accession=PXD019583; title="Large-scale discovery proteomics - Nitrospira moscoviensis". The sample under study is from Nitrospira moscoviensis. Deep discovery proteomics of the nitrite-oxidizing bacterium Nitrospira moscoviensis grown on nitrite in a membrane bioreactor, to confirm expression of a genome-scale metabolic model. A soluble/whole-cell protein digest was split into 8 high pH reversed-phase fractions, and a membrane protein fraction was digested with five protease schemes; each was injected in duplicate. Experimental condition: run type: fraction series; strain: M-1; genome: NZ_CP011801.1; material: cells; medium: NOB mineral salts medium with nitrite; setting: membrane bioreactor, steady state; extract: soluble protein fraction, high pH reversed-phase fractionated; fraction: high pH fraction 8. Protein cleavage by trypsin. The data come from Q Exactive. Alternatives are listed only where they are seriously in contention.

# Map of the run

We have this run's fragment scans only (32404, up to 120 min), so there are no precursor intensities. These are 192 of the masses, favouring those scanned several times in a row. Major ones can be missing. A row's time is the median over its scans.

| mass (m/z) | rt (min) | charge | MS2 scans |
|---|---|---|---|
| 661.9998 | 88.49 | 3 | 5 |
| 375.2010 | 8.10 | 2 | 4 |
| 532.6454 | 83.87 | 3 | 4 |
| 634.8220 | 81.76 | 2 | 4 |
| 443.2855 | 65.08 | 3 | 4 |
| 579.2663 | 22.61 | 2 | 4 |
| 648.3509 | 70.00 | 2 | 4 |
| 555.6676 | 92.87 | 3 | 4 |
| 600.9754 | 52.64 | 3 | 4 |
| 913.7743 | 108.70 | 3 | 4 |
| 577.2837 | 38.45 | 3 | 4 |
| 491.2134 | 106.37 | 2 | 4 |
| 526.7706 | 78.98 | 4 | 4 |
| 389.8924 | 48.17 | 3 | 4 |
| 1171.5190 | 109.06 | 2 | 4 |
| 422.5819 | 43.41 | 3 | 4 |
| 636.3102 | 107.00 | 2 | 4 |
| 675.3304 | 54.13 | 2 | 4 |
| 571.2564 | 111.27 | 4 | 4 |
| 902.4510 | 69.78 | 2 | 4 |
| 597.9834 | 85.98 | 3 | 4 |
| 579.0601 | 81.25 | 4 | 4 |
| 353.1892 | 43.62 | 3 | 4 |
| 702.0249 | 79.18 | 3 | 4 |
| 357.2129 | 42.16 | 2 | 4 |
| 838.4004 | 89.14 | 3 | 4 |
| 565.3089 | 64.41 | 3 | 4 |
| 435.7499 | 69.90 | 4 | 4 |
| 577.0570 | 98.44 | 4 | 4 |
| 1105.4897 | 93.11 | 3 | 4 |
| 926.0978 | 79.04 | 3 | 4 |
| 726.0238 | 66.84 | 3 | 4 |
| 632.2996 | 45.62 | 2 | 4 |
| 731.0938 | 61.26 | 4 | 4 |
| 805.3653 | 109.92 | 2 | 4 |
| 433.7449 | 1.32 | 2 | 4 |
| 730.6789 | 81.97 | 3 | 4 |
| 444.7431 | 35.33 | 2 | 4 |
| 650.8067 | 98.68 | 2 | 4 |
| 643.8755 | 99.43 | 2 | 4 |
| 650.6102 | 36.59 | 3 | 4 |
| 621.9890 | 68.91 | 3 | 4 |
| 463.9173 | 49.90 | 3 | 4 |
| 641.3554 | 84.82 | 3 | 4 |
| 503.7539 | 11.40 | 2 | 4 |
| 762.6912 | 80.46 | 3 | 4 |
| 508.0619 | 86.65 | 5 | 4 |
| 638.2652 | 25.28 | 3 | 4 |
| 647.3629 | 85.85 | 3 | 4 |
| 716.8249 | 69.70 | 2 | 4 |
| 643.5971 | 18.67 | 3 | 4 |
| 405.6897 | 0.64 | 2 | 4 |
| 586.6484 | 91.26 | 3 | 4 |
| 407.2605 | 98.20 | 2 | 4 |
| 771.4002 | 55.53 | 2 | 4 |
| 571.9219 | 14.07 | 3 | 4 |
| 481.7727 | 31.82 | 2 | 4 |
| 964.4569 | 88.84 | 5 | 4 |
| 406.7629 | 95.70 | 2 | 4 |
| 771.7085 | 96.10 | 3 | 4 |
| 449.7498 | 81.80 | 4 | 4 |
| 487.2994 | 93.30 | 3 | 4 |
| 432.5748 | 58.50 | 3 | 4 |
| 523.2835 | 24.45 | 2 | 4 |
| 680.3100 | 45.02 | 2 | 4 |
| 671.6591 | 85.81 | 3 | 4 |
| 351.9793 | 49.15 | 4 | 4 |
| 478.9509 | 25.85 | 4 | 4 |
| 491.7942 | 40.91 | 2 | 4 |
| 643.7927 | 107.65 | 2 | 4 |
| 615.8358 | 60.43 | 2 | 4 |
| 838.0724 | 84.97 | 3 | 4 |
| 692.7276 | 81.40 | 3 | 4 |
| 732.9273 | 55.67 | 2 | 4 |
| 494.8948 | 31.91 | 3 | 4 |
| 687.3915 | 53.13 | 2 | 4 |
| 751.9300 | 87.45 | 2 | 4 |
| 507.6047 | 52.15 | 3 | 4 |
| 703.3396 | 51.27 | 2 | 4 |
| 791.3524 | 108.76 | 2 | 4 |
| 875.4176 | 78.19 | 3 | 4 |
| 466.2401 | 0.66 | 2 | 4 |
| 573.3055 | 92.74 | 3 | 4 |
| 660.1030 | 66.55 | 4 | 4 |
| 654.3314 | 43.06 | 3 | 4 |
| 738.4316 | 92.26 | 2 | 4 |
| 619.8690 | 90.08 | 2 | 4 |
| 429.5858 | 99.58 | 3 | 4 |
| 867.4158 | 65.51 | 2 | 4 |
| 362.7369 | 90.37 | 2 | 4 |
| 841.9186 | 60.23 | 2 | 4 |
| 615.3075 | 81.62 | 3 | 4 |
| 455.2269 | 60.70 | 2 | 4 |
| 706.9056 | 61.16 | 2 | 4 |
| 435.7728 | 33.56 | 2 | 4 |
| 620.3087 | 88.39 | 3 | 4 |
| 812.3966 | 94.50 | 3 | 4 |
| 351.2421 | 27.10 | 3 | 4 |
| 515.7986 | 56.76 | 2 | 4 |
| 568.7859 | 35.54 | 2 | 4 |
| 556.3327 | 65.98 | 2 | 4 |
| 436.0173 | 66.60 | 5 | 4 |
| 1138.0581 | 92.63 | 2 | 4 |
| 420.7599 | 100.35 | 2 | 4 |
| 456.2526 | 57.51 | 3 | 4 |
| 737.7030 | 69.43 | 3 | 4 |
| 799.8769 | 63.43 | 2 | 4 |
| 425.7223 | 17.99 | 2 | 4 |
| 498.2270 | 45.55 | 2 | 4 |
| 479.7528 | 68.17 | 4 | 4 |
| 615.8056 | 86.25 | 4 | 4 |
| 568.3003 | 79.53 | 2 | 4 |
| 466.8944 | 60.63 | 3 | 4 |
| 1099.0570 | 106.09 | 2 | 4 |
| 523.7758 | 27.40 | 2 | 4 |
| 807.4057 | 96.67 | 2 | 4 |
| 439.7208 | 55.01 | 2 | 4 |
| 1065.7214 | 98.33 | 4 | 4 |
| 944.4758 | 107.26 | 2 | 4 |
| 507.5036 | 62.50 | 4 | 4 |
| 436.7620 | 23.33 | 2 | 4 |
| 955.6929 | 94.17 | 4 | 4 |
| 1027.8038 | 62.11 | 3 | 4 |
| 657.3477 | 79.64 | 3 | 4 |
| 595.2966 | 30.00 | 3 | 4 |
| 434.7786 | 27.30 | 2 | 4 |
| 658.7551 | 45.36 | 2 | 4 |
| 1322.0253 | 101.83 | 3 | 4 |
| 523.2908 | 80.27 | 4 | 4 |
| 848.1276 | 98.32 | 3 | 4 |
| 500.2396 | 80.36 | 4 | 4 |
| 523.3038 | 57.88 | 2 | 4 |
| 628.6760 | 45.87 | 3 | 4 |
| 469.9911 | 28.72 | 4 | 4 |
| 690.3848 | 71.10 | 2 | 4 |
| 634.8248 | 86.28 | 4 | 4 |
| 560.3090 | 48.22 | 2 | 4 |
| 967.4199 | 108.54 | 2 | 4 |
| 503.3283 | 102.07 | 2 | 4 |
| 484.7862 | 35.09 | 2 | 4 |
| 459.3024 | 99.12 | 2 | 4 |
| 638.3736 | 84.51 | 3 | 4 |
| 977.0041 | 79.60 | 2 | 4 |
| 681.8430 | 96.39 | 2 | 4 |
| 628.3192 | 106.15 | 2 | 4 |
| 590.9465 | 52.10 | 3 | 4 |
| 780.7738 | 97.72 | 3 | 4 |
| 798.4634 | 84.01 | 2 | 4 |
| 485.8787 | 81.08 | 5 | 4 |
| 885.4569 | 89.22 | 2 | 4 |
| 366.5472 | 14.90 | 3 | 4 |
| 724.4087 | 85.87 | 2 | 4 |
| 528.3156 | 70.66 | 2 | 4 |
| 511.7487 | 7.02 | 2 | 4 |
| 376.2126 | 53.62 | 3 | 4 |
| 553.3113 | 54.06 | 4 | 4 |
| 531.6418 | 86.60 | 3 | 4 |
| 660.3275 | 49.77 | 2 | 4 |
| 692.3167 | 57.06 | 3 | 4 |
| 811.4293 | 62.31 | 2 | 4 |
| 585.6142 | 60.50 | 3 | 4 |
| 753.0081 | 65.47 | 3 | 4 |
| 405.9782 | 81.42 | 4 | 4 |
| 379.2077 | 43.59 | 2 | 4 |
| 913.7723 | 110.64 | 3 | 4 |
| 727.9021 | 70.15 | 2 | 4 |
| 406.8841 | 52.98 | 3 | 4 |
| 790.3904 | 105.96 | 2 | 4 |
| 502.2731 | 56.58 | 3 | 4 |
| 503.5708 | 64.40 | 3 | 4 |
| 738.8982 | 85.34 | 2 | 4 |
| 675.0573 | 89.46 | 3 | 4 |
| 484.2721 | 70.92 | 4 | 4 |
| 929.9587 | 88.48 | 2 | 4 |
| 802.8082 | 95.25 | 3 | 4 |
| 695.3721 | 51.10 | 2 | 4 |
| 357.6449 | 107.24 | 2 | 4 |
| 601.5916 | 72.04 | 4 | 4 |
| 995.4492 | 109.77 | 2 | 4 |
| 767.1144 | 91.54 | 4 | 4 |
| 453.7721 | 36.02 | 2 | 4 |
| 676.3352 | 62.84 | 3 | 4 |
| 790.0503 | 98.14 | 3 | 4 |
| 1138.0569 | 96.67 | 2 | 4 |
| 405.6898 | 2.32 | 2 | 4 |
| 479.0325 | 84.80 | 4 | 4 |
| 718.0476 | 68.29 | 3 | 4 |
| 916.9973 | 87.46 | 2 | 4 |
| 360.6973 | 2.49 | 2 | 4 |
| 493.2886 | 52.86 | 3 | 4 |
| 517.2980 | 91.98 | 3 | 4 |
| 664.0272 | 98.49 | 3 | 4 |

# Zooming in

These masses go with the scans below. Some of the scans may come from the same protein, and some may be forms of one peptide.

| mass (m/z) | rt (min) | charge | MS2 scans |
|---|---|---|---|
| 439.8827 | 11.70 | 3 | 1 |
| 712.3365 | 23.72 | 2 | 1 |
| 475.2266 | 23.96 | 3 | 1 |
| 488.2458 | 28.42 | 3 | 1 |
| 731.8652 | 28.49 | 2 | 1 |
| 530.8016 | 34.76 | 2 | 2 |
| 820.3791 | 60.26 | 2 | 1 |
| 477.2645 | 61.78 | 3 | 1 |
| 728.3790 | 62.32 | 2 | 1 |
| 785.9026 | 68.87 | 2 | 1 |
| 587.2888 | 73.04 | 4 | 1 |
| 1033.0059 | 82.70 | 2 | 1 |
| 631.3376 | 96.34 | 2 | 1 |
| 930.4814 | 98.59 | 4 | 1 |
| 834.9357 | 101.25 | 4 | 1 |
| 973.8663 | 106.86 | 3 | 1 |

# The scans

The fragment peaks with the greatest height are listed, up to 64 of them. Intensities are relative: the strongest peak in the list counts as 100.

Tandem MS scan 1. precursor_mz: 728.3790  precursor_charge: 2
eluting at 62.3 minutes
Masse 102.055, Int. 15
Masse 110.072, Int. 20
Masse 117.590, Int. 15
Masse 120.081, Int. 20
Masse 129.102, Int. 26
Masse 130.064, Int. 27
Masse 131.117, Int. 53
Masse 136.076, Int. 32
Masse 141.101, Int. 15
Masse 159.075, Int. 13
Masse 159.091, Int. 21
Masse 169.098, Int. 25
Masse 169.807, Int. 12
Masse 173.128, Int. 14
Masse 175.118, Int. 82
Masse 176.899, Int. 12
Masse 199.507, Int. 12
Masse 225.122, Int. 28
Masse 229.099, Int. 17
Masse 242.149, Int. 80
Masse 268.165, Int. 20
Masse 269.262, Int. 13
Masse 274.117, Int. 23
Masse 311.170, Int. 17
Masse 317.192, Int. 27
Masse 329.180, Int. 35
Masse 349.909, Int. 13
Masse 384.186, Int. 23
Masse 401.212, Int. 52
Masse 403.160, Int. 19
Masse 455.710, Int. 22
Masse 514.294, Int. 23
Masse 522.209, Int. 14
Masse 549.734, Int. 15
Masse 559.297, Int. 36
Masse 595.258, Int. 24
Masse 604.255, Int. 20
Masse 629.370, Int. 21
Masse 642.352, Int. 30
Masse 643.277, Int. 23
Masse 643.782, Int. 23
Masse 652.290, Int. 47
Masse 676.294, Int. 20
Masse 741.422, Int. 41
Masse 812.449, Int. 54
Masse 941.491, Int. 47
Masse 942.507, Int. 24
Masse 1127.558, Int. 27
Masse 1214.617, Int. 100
Annotation:
175.118 → y1
401.212 → y3
514.294 → y4
642.352 → y5
741.422 → y6
812.449 → y7
941.491 → y8
1214.617 → y10
242.149 → b2
329.180 → b3
384.186 → y3-NH3
225.122 → b2-NH3
311.170 → b3-H2O
274.117 → int. SW
403.160 → int. SWE
102.055 → imm. E
159.091 → imm. W
Best hit: LQSWEAVQIPER (prob. 99%)

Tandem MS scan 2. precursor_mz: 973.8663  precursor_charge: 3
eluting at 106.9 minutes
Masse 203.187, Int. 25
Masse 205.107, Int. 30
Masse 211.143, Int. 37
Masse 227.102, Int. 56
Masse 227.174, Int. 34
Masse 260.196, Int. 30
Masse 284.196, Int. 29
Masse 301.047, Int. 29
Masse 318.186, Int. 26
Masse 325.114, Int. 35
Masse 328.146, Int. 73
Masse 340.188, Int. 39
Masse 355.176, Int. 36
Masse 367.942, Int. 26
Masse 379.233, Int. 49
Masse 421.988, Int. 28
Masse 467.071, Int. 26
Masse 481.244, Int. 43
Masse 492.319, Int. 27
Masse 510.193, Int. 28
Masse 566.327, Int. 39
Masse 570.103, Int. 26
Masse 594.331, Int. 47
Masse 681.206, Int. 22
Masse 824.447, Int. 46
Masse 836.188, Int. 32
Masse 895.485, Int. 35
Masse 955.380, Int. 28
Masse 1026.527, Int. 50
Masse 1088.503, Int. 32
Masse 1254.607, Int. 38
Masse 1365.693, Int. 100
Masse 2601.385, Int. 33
Annotation:
260.196 → y2
824.447 → y8
895.485 → y9
1026.527 → y10
1365.693 → y13
227.174 → b2
594.331 → b5
566.327 → a5
340.188 → int. PEL
355.176 → int. PAW
379.233 → int. PAIP
481.244 → int. LFYG
492.319 → int. PAIPL
Best hit: ILFYGIPAIPLPAWPELMAGTYSGVIK isolated at M+2 (prob. 90%)

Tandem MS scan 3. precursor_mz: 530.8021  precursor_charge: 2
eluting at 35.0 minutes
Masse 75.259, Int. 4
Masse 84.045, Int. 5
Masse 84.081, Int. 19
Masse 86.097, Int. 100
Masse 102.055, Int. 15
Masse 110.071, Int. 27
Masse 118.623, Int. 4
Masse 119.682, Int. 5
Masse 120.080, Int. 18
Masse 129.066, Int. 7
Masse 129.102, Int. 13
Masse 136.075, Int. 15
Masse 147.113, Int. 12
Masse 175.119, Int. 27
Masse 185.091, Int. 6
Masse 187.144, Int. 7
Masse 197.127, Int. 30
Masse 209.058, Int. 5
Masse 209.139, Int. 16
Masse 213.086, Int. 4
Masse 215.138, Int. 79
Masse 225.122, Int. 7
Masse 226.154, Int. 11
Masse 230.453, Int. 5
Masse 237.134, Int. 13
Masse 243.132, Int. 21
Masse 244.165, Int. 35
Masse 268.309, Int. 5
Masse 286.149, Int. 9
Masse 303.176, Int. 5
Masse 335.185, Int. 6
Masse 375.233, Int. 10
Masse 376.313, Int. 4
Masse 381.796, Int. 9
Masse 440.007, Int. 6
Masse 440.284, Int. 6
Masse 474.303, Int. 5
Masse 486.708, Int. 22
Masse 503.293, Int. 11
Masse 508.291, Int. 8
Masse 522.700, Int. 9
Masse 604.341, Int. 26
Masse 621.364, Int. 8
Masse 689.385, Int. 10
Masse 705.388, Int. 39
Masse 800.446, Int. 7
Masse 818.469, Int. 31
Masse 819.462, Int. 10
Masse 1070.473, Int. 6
Annotation:
175.119 → y1
303.176 → y2
503.293 → y4
604.341 → y5
705.388 → y6
818.469 → y7
243.132 → b2
286.149 → y2-NH3
225.122 → b2-H2O
102.055 → a1
215.138 → a2
84.045 → imm. E-H2O
86.097 → imm. L/I
Best hit: EIITTSIQR (prob. 99%)

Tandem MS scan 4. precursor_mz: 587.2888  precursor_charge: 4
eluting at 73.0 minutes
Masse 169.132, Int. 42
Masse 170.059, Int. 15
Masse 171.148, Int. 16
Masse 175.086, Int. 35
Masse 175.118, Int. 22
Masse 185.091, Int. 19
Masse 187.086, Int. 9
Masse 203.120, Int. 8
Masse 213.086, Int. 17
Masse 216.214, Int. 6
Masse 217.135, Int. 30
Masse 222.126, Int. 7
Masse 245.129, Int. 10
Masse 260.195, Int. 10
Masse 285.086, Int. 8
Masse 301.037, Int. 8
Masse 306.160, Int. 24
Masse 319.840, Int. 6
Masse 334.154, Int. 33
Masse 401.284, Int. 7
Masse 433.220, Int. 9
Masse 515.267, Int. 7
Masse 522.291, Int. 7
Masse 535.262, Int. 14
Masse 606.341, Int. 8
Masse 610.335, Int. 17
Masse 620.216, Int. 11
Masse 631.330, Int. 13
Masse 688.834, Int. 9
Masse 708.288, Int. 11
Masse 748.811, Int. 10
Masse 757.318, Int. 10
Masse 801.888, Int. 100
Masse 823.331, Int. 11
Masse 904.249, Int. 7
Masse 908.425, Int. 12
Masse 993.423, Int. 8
Annotation:
175.118 → y1
610.335 → y5
631.330 → y10++
688.834 → y11++
801.888 → y13++
334.154 → b2
433.220 → b3
306.160 → a2
Best hit: FWVVPDPEDRPWPDQAHVR (prob. 90%)

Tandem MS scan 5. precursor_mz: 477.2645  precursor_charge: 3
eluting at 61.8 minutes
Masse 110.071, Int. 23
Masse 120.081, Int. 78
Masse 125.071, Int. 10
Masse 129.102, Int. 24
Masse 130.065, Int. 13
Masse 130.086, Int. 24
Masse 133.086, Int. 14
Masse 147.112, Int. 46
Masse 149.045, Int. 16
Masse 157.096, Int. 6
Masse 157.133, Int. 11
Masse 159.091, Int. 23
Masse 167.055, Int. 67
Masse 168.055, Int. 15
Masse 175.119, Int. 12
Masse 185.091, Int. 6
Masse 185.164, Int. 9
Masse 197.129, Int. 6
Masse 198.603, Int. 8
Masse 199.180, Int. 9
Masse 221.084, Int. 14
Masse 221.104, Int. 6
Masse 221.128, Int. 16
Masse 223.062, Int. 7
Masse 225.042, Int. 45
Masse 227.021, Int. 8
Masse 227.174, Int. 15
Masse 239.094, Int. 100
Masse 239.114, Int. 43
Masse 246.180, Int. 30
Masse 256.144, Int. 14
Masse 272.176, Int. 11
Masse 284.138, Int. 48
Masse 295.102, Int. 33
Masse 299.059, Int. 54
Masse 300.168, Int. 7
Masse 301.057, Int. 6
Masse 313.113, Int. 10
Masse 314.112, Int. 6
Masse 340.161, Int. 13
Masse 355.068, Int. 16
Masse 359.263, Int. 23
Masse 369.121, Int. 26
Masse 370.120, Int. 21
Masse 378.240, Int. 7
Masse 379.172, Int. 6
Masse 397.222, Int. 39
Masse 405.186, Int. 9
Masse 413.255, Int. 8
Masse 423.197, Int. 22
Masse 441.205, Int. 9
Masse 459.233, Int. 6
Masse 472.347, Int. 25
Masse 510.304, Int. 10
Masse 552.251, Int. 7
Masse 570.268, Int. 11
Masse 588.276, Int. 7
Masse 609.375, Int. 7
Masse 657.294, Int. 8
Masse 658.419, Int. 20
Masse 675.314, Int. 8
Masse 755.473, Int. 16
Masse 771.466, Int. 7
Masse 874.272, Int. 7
Annotation:
147.112 → y1
246.180 → y2
359.263 → y3
472.347 → y4
658.419 → y5
755.473 → y6
378.240 → y6++
239.114 → b2
340.161 → b3
441.205 → b4
221.104 → b4++
588.276 → b5
675.314 → b6
129.102 → y1-H2O
130.086 → y1-NH3
413.255 → y7-NH3++
423.197 → b4-H2O
570.268 → b5-H2O
657.294 → b6-H2O
397.222 → int. PWI
510.304 → int. PWII
609.375 → int. PWIIV
110.071 → imm. H
120.081 → imm. F
159.091 → imm. W
Best hit: THTTFSPWIIVK (prob. 99%)

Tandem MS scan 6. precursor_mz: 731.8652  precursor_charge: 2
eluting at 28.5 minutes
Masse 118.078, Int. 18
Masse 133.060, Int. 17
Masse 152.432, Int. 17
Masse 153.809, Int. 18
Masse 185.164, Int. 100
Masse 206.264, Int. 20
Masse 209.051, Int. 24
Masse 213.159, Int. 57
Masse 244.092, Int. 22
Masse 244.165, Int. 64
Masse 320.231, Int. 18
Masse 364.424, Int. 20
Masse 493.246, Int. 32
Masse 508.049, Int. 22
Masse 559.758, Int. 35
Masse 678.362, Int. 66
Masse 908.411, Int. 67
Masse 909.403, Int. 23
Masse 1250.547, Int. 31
Annotation:
493.246 → y4
678.362 → y6
908.411 → y8
213.159 → b2
559.758 → y10-NH3++
185.164 → a2
244.092 → int. DQ
Best hit: VIDQVDDGKGNFR (prob. 90%)

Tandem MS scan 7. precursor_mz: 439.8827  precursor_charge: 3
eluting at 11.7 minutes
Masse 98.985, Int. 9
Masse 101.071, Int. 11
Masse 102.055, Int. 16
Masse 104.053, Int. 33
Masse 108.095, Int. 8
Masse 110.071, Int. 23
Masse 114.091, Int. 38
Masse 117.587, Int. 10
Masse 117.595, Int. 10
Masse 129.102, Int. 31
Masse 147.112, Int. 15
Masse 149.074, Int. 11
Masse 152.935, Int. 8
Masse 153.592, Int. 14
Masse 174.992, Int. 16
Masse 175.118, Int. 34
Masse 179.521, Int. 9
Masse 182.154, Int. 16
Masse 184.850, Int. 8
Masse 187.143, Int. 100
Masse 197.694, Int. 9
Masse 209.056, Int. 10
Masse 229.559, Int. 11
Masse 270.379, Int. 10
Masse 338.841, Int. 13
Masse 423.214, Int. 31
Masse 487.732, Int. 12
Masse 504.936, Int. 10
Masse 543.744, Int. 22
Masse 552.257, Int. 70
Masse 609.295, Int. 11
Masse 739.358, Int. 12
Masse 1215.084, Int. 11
Annotation:
175.118 → y1
423.214 → y7++
487.732 → y8++
552.257 → y9++
543.744 → y9-NH3++
187.143 → a2
102.055 → imm. E
Best hit: TIEEARENAER (prob. 90%)

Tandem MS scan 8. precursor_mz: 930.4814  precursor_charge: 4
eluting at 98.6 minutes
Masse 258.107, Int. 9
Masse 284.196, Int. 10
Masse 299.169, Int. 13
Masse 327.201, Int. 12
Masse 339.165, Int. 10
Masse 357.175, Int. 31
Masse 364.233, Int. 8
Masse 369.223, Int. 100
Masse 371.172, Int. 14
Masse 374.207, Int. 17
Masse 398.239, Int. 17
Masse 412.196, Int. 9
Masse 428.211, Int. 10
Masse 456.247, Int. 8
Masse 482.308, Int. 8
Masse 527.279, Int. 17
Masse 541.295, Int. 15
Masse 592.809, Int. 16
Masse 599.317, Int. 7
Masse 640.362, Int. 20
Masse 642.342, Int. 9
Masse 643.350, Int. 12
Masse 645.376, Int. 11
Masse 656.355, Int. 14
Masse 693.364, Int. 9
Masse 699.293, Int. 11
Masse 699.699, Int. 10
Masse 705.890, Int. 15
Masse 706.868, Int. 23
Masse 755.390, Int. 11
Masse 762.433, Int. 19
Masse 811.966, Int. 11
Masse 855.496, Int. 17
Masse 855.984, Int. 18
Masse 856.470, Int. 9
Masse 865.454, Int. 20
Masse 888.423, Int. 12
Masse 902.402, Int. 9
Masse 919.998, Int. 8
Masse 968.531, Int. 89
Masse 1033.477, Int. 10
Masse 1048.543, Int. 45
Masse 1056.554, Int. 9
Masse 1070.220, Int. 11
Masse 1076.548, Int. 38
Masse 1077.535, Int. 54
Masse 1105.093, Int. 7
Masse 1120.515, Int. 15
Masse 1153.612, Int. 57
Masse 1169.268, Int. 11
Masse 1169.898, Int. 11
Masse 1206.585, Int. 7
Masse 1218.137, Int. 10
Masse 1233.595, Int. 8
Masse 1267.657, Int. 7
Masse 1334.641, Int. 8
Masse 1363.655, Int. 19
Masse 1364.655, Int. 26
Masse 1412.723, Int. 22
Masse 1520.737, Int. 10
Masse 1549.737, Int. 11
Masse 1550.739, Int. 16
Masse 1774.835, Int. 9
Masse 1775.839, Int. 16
Annotation:
656.355 → y14++
705.890 → y15++
762.433 → y16++
811.966 → y17++
919.998 → y19++
968.531 → y20++
1048.543 → y21++
1105.093 → y22++
1153.612 → y23++
1218.137 → y24++
1267.657 → y25++
1169.268 → y34+++
327.201 → b3
398.239 → b4
1056.554 → b10
592.809 → b11++
642.342 → b12++
1412.723 → b13
706.868 → b13++
755.390 → b14++
541.295 → y11-NH3++
284.196 → int. LVA
299.169 → int. NAI
339.165 → int. EQV-H2O
357.175 → int. EQV
371.172 → int. PIC(+57.02)
Best hit: IVNAIAAHHEQVEPIC(+57.02)PESVLVAAAEALSAARPGAR isolated at M+1 (prob. 90%)

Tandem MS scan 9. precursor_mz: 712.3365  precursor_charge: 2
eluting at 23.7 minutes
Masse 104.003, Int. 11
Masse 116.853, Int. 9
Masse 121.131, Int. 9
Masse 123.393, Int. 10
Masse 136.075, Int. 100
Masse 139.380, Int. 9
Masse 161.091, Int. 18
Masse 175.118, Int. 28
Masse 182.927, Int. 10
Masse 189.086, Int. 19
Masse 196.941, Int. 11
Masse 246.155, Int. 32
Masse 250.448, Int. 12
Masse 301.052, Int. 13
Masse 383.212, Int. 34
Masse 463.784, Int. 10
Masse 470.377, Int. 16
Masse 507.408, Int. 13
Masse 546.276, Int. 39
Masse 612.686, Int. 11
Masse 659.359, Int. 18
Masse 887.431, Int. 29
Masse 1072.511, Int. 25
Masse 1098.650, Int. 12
Annotation:
175.118 → y1
246.155 → y2
383.212 → y3
546.276 → y4
659.359 → y5
189.086 → b2
161.091 → a2
136.075 → imm. Y
Best hit: TSYGQNNLYHAR (prob. 99%)

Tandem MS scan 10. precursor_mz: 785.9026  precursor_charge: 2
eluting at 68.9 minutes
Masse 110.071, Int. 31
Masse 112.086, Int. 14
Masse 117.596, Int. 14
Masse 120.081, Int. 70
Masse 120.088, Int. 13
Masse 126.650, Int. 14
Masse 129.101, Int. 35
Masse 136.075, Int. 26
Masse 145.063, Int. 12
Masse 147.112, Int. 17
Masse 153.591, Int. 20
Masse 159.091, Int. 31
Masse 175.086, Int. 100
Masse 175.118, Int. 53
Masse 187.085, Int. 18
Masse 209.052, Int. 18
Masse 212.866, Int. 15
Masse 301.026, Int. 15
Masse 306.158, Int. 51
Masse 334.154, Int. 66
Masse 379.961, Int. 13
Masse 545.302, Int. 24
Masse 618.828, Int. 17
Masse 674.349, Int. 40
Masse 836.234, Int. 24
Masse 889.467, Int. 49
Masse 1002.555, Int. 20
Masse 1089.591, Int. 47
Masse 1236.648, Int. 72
Annotation:
175.118 → y1
545.302 → y4
674.349 → y5
889.467 → y7
1002.555 → y8
1089.591 → y9
1236.648 → y10
618.828 → y10++
334.154 → b2
306.158 → a2
112.086 → imm. R-NH3
120.081 → imm. F
159.091 → imm. W
Best hit: FWFSISKEEQLR isolated at M+1 (prob. 99%)

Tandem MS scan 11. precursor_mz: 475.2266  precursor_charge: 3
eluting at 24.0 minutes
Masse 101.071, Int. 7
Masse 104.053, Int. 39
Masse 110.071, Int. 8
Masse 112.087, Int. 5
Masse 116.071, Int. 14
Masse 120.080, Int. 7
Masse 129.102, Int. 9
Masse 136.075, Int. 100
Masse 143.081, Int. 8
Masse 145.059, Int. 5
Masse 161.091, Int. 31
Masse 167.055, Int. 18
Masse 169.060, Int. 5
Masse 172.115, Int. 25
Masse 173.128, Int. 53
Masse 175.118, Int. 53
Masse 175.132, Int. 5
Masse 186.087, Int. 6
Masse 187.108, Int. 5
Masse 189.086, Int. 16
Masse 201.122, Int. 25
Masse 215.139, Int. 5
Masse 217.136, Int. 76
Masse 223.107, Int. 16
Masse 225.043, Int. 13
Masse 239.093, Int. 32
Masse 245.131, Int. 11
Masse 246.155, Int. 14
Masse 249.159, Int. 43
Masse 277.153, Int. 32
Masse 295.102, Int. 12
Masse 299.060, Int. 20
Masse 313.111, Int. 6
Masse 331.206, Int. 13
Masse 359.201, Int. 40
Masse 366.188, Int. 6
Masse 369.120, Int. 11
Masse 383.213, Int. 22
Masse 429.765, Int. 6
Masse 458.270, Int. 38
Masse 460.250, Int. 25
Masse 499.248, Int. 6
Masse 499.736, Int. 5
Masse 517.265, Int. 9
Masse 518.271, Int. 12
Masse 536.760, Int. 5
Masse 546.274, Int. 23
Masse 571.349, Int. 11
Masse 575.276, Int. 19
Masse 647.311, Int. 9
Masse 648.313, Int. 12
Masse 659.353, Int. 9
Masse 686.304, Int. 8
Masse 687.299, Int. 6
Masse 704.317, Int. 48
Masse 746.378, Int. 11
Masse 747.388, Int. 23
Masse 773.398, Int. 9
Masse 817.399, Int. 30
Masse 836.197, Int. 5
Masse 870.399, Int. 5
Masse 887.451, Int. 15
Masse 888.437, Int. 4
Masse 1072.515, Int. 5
Same neutral mass as scan 9, in a different charge state and at about the same time. Shared peaks include that scan's b2, y1, y2, y3, y4 and y5.
Annotation:
175.118 → y1
246.155 → y2
383.213 → y3
546.274 → y4
659.353 → y5
773.398 → y6
887.451 → y7
1072.515 → y9
536.760 → y9++
189.086 → b2
366.188 → y3-NH3
499.736 → y8-NH3++
161.091 → a2
101.071 → imm. Q
110.071 → imm. H
112.087 → imm. R-NH3
136.075 → imm. Y
Best hit: TSYGQNNLYHAR (prob. 99%)
Probably co-isolated: MLEDEGVR/2 at m/z 474.72, with b2 245.131, y3 331.206, y4 460.250, y5 575.276, y6 704.317, y7 817.399

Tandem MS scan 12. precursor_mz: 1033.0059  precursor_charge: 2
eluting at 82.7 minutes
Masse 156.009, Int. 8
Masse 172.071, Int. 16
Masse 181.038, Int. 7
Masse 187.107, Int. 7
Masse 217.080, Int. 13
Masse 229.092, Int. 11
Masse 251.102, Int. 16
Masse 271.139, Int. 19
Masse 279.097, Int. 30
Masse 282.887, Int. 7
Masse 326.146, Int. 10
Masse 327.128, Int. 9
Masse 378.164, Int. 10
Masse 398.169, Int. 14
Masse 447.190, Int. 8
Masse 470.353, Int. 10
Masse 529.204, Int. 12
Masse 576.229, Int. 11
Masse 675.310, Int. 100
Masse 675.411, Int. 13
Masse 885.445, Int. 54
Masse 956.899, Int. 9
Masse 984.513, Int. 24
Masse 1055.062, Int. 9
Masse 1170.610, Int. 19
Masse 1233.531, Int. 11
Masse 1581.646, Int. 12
Annotation:
675.310 → y6
885.445 → y8
984.513 → y9
1170.610 → y11
279.097 → b2
378.164 → b3
447.190 → b4-H2O
576.229 → b5-H2O
251.102 → a2
187.107 → int. VS
217.080 → int. SE
327.128 → int. PND
529.204 → int. PNDAM
Best hit: DYVSESTISVVPIPNDAMK (prob. 90%)

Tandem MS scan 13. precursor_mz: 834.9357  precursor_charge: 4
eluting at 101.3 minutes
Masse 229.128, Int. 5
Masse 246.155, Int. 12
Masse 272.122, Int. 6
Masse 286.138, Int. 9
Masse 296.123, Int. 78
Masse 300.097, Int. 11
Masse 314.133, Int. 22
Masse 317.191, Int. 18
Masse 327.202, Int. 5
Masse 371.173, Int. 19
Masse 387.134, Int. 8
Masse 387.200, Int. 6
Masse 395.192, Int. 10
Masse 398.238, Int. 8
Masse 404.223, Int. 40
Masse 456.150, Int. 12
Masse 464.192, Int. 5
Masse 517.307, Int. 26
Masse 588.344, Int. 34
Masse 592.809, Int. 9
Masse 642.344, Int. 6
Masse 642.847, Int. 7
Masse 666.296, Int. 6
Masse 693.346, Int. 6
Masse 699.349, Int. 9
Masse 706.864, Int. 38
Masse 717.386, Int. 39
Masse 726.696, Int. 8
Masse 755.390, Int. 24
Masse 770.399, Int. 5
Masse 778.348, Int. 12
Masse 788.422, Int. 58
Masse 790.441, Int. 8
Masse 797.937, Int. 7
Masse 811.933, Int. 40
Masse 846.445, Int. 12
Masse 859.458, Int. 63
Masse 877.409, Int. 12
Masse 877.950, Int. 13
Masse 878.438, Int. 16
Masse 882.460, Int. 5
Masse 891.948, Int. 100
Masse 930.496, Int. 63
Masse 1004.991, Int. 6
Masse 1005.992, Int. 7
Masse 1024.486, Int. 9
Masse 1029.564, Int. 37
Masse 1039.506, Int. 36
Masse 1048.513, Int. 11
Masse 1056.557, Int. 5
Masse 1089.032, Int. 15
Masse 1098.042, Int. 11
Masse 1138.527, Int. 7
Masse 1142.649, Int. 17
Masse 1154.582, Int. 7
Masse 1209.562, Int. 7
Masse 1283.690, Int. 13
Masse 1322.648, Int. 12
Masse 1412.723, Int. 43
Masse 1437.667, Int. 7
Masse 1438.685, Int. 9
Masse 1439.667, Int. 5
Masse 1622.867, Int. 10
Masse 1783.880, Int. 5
Annotation:
246.155 → y2
317.191 → y3
404.223 → y4
517.307 → y5
588.344 → y6
717.386 → y7
788.422 → y8
859.458 → y9
930.496 → y10
1029.564 → y11
1142.649 → y12
327.202 → b3
398.238 → b4
1056.557 → b10
592.809 → b11++
1283.690 → b12
642.344 → b12++
1412.723 → b13
706.864 → b13++
755.390 → b14++
1622.867 → b15
811.933 → b15++
891.948 → b16++
1004.991 → b18++
1048.513 → b19++
699.349 → b19+++
1098.042 → b20++
1154.582 → b21++
229.128 → y2-NH3
387.200 → y4-NH3
1039.506 → b19-H2O++
1089.032 → b20-H2O++
272.122 → int. AAE
296.123 → int. PES-H2O
314.133 → int. PES
371.173 → int. PIC(+57.02)
387.134 → int. C(+57.02)PE
642.847 → b12++ iso1
Best hit: IVNAIAAHHEQVEPIC(+57.02)PESVLVAAAEALSAAR (prob. 99%)

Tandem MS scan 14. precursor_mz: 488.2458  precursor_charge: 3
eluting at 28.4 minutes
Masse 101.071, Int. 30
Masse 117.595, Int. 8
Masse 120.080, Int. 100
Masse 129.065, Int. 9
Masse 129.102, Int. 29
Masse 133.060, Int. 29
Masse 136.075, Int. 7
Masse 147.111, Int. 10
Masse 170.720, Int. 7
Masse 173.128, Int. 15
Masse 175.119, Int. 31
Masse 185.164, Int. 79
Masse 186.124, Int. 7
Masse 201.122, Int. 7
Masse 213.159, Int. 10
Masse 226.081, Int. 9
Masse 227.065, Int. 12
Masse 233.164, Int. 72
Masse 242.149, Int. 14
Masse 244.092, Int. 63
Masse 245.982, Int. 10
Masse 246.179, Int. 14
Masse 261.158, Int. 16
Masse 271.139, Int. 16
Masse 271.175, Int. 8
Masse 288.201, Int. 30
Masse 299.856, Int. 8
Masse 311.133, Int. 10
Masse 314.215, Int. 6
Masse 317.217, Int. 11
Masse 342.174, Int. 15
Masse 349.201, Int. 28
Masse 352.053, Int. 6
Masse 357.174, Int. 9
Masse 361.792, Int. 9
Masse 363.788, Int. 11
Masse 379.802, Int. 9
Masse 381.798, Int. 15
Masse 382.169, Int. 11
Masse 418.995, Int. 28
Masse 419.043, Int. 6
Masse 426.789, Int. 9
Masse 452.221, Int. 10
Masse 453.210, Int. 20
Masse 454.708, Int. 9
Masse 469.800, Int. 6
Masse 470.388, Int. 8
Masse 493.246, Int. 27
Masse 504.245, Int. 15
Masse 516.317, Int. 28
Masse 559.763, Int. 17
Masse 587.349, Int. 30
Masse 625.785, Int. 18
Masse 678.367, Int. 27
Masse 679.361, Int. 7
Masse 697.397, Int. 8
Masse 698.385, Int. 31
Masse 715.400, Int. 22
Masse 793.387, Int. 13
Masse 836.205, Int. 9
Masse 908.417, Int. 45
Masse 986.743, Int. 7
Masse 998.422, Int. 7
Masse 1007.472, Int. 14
Same neutral mass as scan 6, in a different charge state and at about the same time. The peaks in common include that scan's b2, y4, y6 and y8.
Annotation:
175.119 → y1
493.246 → y4
678.367 → y6
793.387 → y7
908.417 → y8
454.708 → y8++
1007.472 → y9
504.245 → y9++
625.785 → y11++
213.159 → b2
559.763 → y10-NH3++
185.164 → a2
357.174 → int. IDQ
101.071 → imm. Q
120.080 → imm. F
Best hit: VIDQVDDGKGNFR (prob. 99%)

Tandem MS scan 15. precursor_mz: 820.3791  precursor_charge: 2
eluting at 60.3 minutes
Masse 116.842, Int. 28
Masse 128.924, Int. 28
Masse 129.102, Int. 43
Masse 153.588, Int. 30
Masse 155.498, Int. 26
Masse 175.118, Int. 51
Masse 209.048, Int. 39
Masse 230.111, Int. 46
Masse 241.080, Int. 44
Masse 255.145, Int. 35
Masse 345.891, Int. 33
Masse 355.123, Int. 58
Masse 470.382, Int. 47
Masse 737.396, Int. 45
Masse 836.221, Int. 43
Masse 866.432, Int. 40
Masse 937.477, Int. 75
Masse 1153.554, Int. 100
Annotation:
175.118 → y1
737.396 → y6
866.432 → y7
937.477 → y8
1153.554 → y10
241.080 → b2-NH3
355.123 → b3-H2O
230.111 → a2
Best hit: QEDITDAESFQLSR isolated at M+1 (prob. 90%)

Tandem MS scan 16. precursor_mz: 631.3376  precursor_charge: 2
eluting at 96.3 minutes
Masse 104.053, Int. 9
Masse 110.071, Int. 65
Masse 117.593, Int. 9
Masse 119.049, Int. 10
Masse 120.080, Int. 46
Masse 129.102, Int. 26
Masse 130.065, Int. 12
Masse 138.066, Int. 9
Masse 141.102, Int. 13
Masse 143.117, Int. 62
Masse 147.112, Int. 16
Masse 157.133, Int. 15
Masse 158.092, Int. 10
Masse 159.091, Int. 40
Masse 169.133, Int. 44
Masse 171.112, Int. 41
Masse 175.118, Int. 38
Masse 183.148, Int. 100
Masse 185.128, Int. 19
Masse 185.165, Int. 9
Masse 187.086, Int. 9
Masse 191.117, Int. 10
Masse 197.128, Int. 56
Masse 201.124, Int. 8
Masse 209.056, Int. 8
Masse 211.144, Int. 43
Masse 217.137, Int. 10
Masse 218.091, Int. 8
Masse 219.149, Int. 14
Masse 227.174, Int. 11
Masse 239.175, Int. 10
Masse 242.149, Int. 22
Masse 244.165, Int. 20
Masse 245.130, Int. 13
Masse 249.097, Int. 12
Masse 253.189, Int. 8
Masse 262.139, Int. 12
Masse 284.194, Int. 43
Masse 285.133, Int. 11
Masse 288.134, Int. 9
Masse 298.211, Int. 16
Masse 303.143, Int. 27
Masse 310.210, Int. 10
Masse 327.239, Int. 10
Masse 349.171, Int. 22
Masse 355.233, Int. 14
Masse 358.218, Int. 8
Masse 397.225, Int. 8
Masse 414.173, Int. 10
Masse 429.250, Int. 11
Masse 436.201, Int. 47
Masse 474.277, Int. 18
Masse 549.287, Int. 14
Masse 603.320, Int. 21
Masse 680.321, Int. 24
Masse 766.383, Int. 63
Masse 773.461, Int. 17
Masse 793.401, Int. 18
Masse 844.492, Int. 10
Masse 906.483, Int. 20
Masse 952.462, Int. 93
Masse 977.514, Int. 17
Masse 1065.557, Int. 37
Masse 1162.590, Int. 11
Annotation:
175.118 → y1
474.277 → y3
603.320 → y4
766.383 → y5
952.462 → y6
1065.557 → y7
1162.590 → y8
197.128 → b2
310.210 → b3
158.092 → y1-NH3
169.133 → a2
159.091 → imm. W
Best hit: VPLWYELWR (prob. 99%)
Probably co-isolated: GILALLMISSDK/2 at m/z 630.86, with y1 147.112, b2 171.112, y2 262.139, b3 284.194, y3 349.171, b4 355.233, y4 436.201, y5 549.287, y6 680.321

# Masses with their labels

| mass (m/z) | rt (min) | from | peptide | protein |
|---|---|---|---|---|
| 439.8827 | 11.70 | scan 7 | TIEEARENAER | rny |
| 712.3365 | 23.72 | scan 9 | TSYGQNNLYHAR | rny |
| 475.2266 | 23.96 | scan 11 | TSYGQNNLYHAR | rny |
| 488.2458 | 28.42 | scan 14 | VIDQVDDGKGNFR | Putative Efflux transporter, membrane fusion protein (A0A0K2GIH5) |
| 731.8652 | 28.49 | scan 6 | VIDQVDDGKGNFR | Putative Efflux transporter, membrane fusion protein (A0A0K2GIH5) |
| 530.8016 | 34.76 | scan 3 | EIITTSIQR | rny |
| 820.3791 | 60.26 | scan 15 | QEDITDAESFQLSR isolated at M+1 | rny |
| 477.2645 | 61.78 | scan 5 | THTTFSPWIIVK | ADP/GDP-polyphosphate phosphotransferase (A0A0K2GHC4) |
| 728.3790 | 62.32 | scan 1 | LQSWEAVQIPER | Putative Efflux transporter, membrane fusion protein (A0A0K2GIH5) |
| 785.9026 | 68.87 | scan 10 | FWFSISKEEQLR isolated at M+1 | ADP/GDP-polyphosphate phosphotransferase (A0A0K2GHC4) |
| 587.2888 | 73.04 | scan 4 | FWVVPDPEDRPWPDQAHVR | Putative Efflux transporter, membrane fusion protein (A0A0K2GIH5) |
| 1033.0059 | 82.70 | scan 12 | DYVSESTISVVPIPNDAMK | rny |
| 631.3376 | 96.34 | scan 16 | VPLWYELWR | Putative Efflux transporter, membrane fusion protein (A0A0K2GIH5) |
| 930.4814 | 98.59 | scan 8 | IVNAIAAHHEQVEPIC(+57.02)PESVLVAAAEALSAARPGAR isolated at M+1 | rny |
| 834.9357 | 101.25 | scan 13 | IVNAIAAHHEQVEPIC(+57.02)PESVLVAAAEALSAAR | rny |
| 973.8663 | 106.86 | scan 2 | ILFYGIPAIPLPAWPELMAGTYSGVIK isolated at M+2 | Putative Efflux transporter, membrane fusion protein (A0A0K2GIH5) |

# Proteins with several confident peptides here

- Scans 1, 2, 4, 6, 14 and 16: 5 peptides of Putative Efflux transporter, membrane fusion protein (NITMOv2_4292, A0A0K2GIH5). These scans cover residues 36-47, 369-427 and 441-449 of its 478 residues.
- Scans 3, 7, 8, 9, 11, 12, 13 and 15: 7 peptides of Ribonuclease Y (rny, A0A0K2GHX4). These scans cover residues 191-201, 205-213, 217-235, 343-354, 412-447 and 489-502 of its 533 residues.
- Scans 5 and 10: 2 peptides of ADP/GDP-polyphosphate phosphotransferase (NITMOv2_3951, A0A0K2GHC4). These scans cover residues 225-236 and 276-287 of its 337 residues.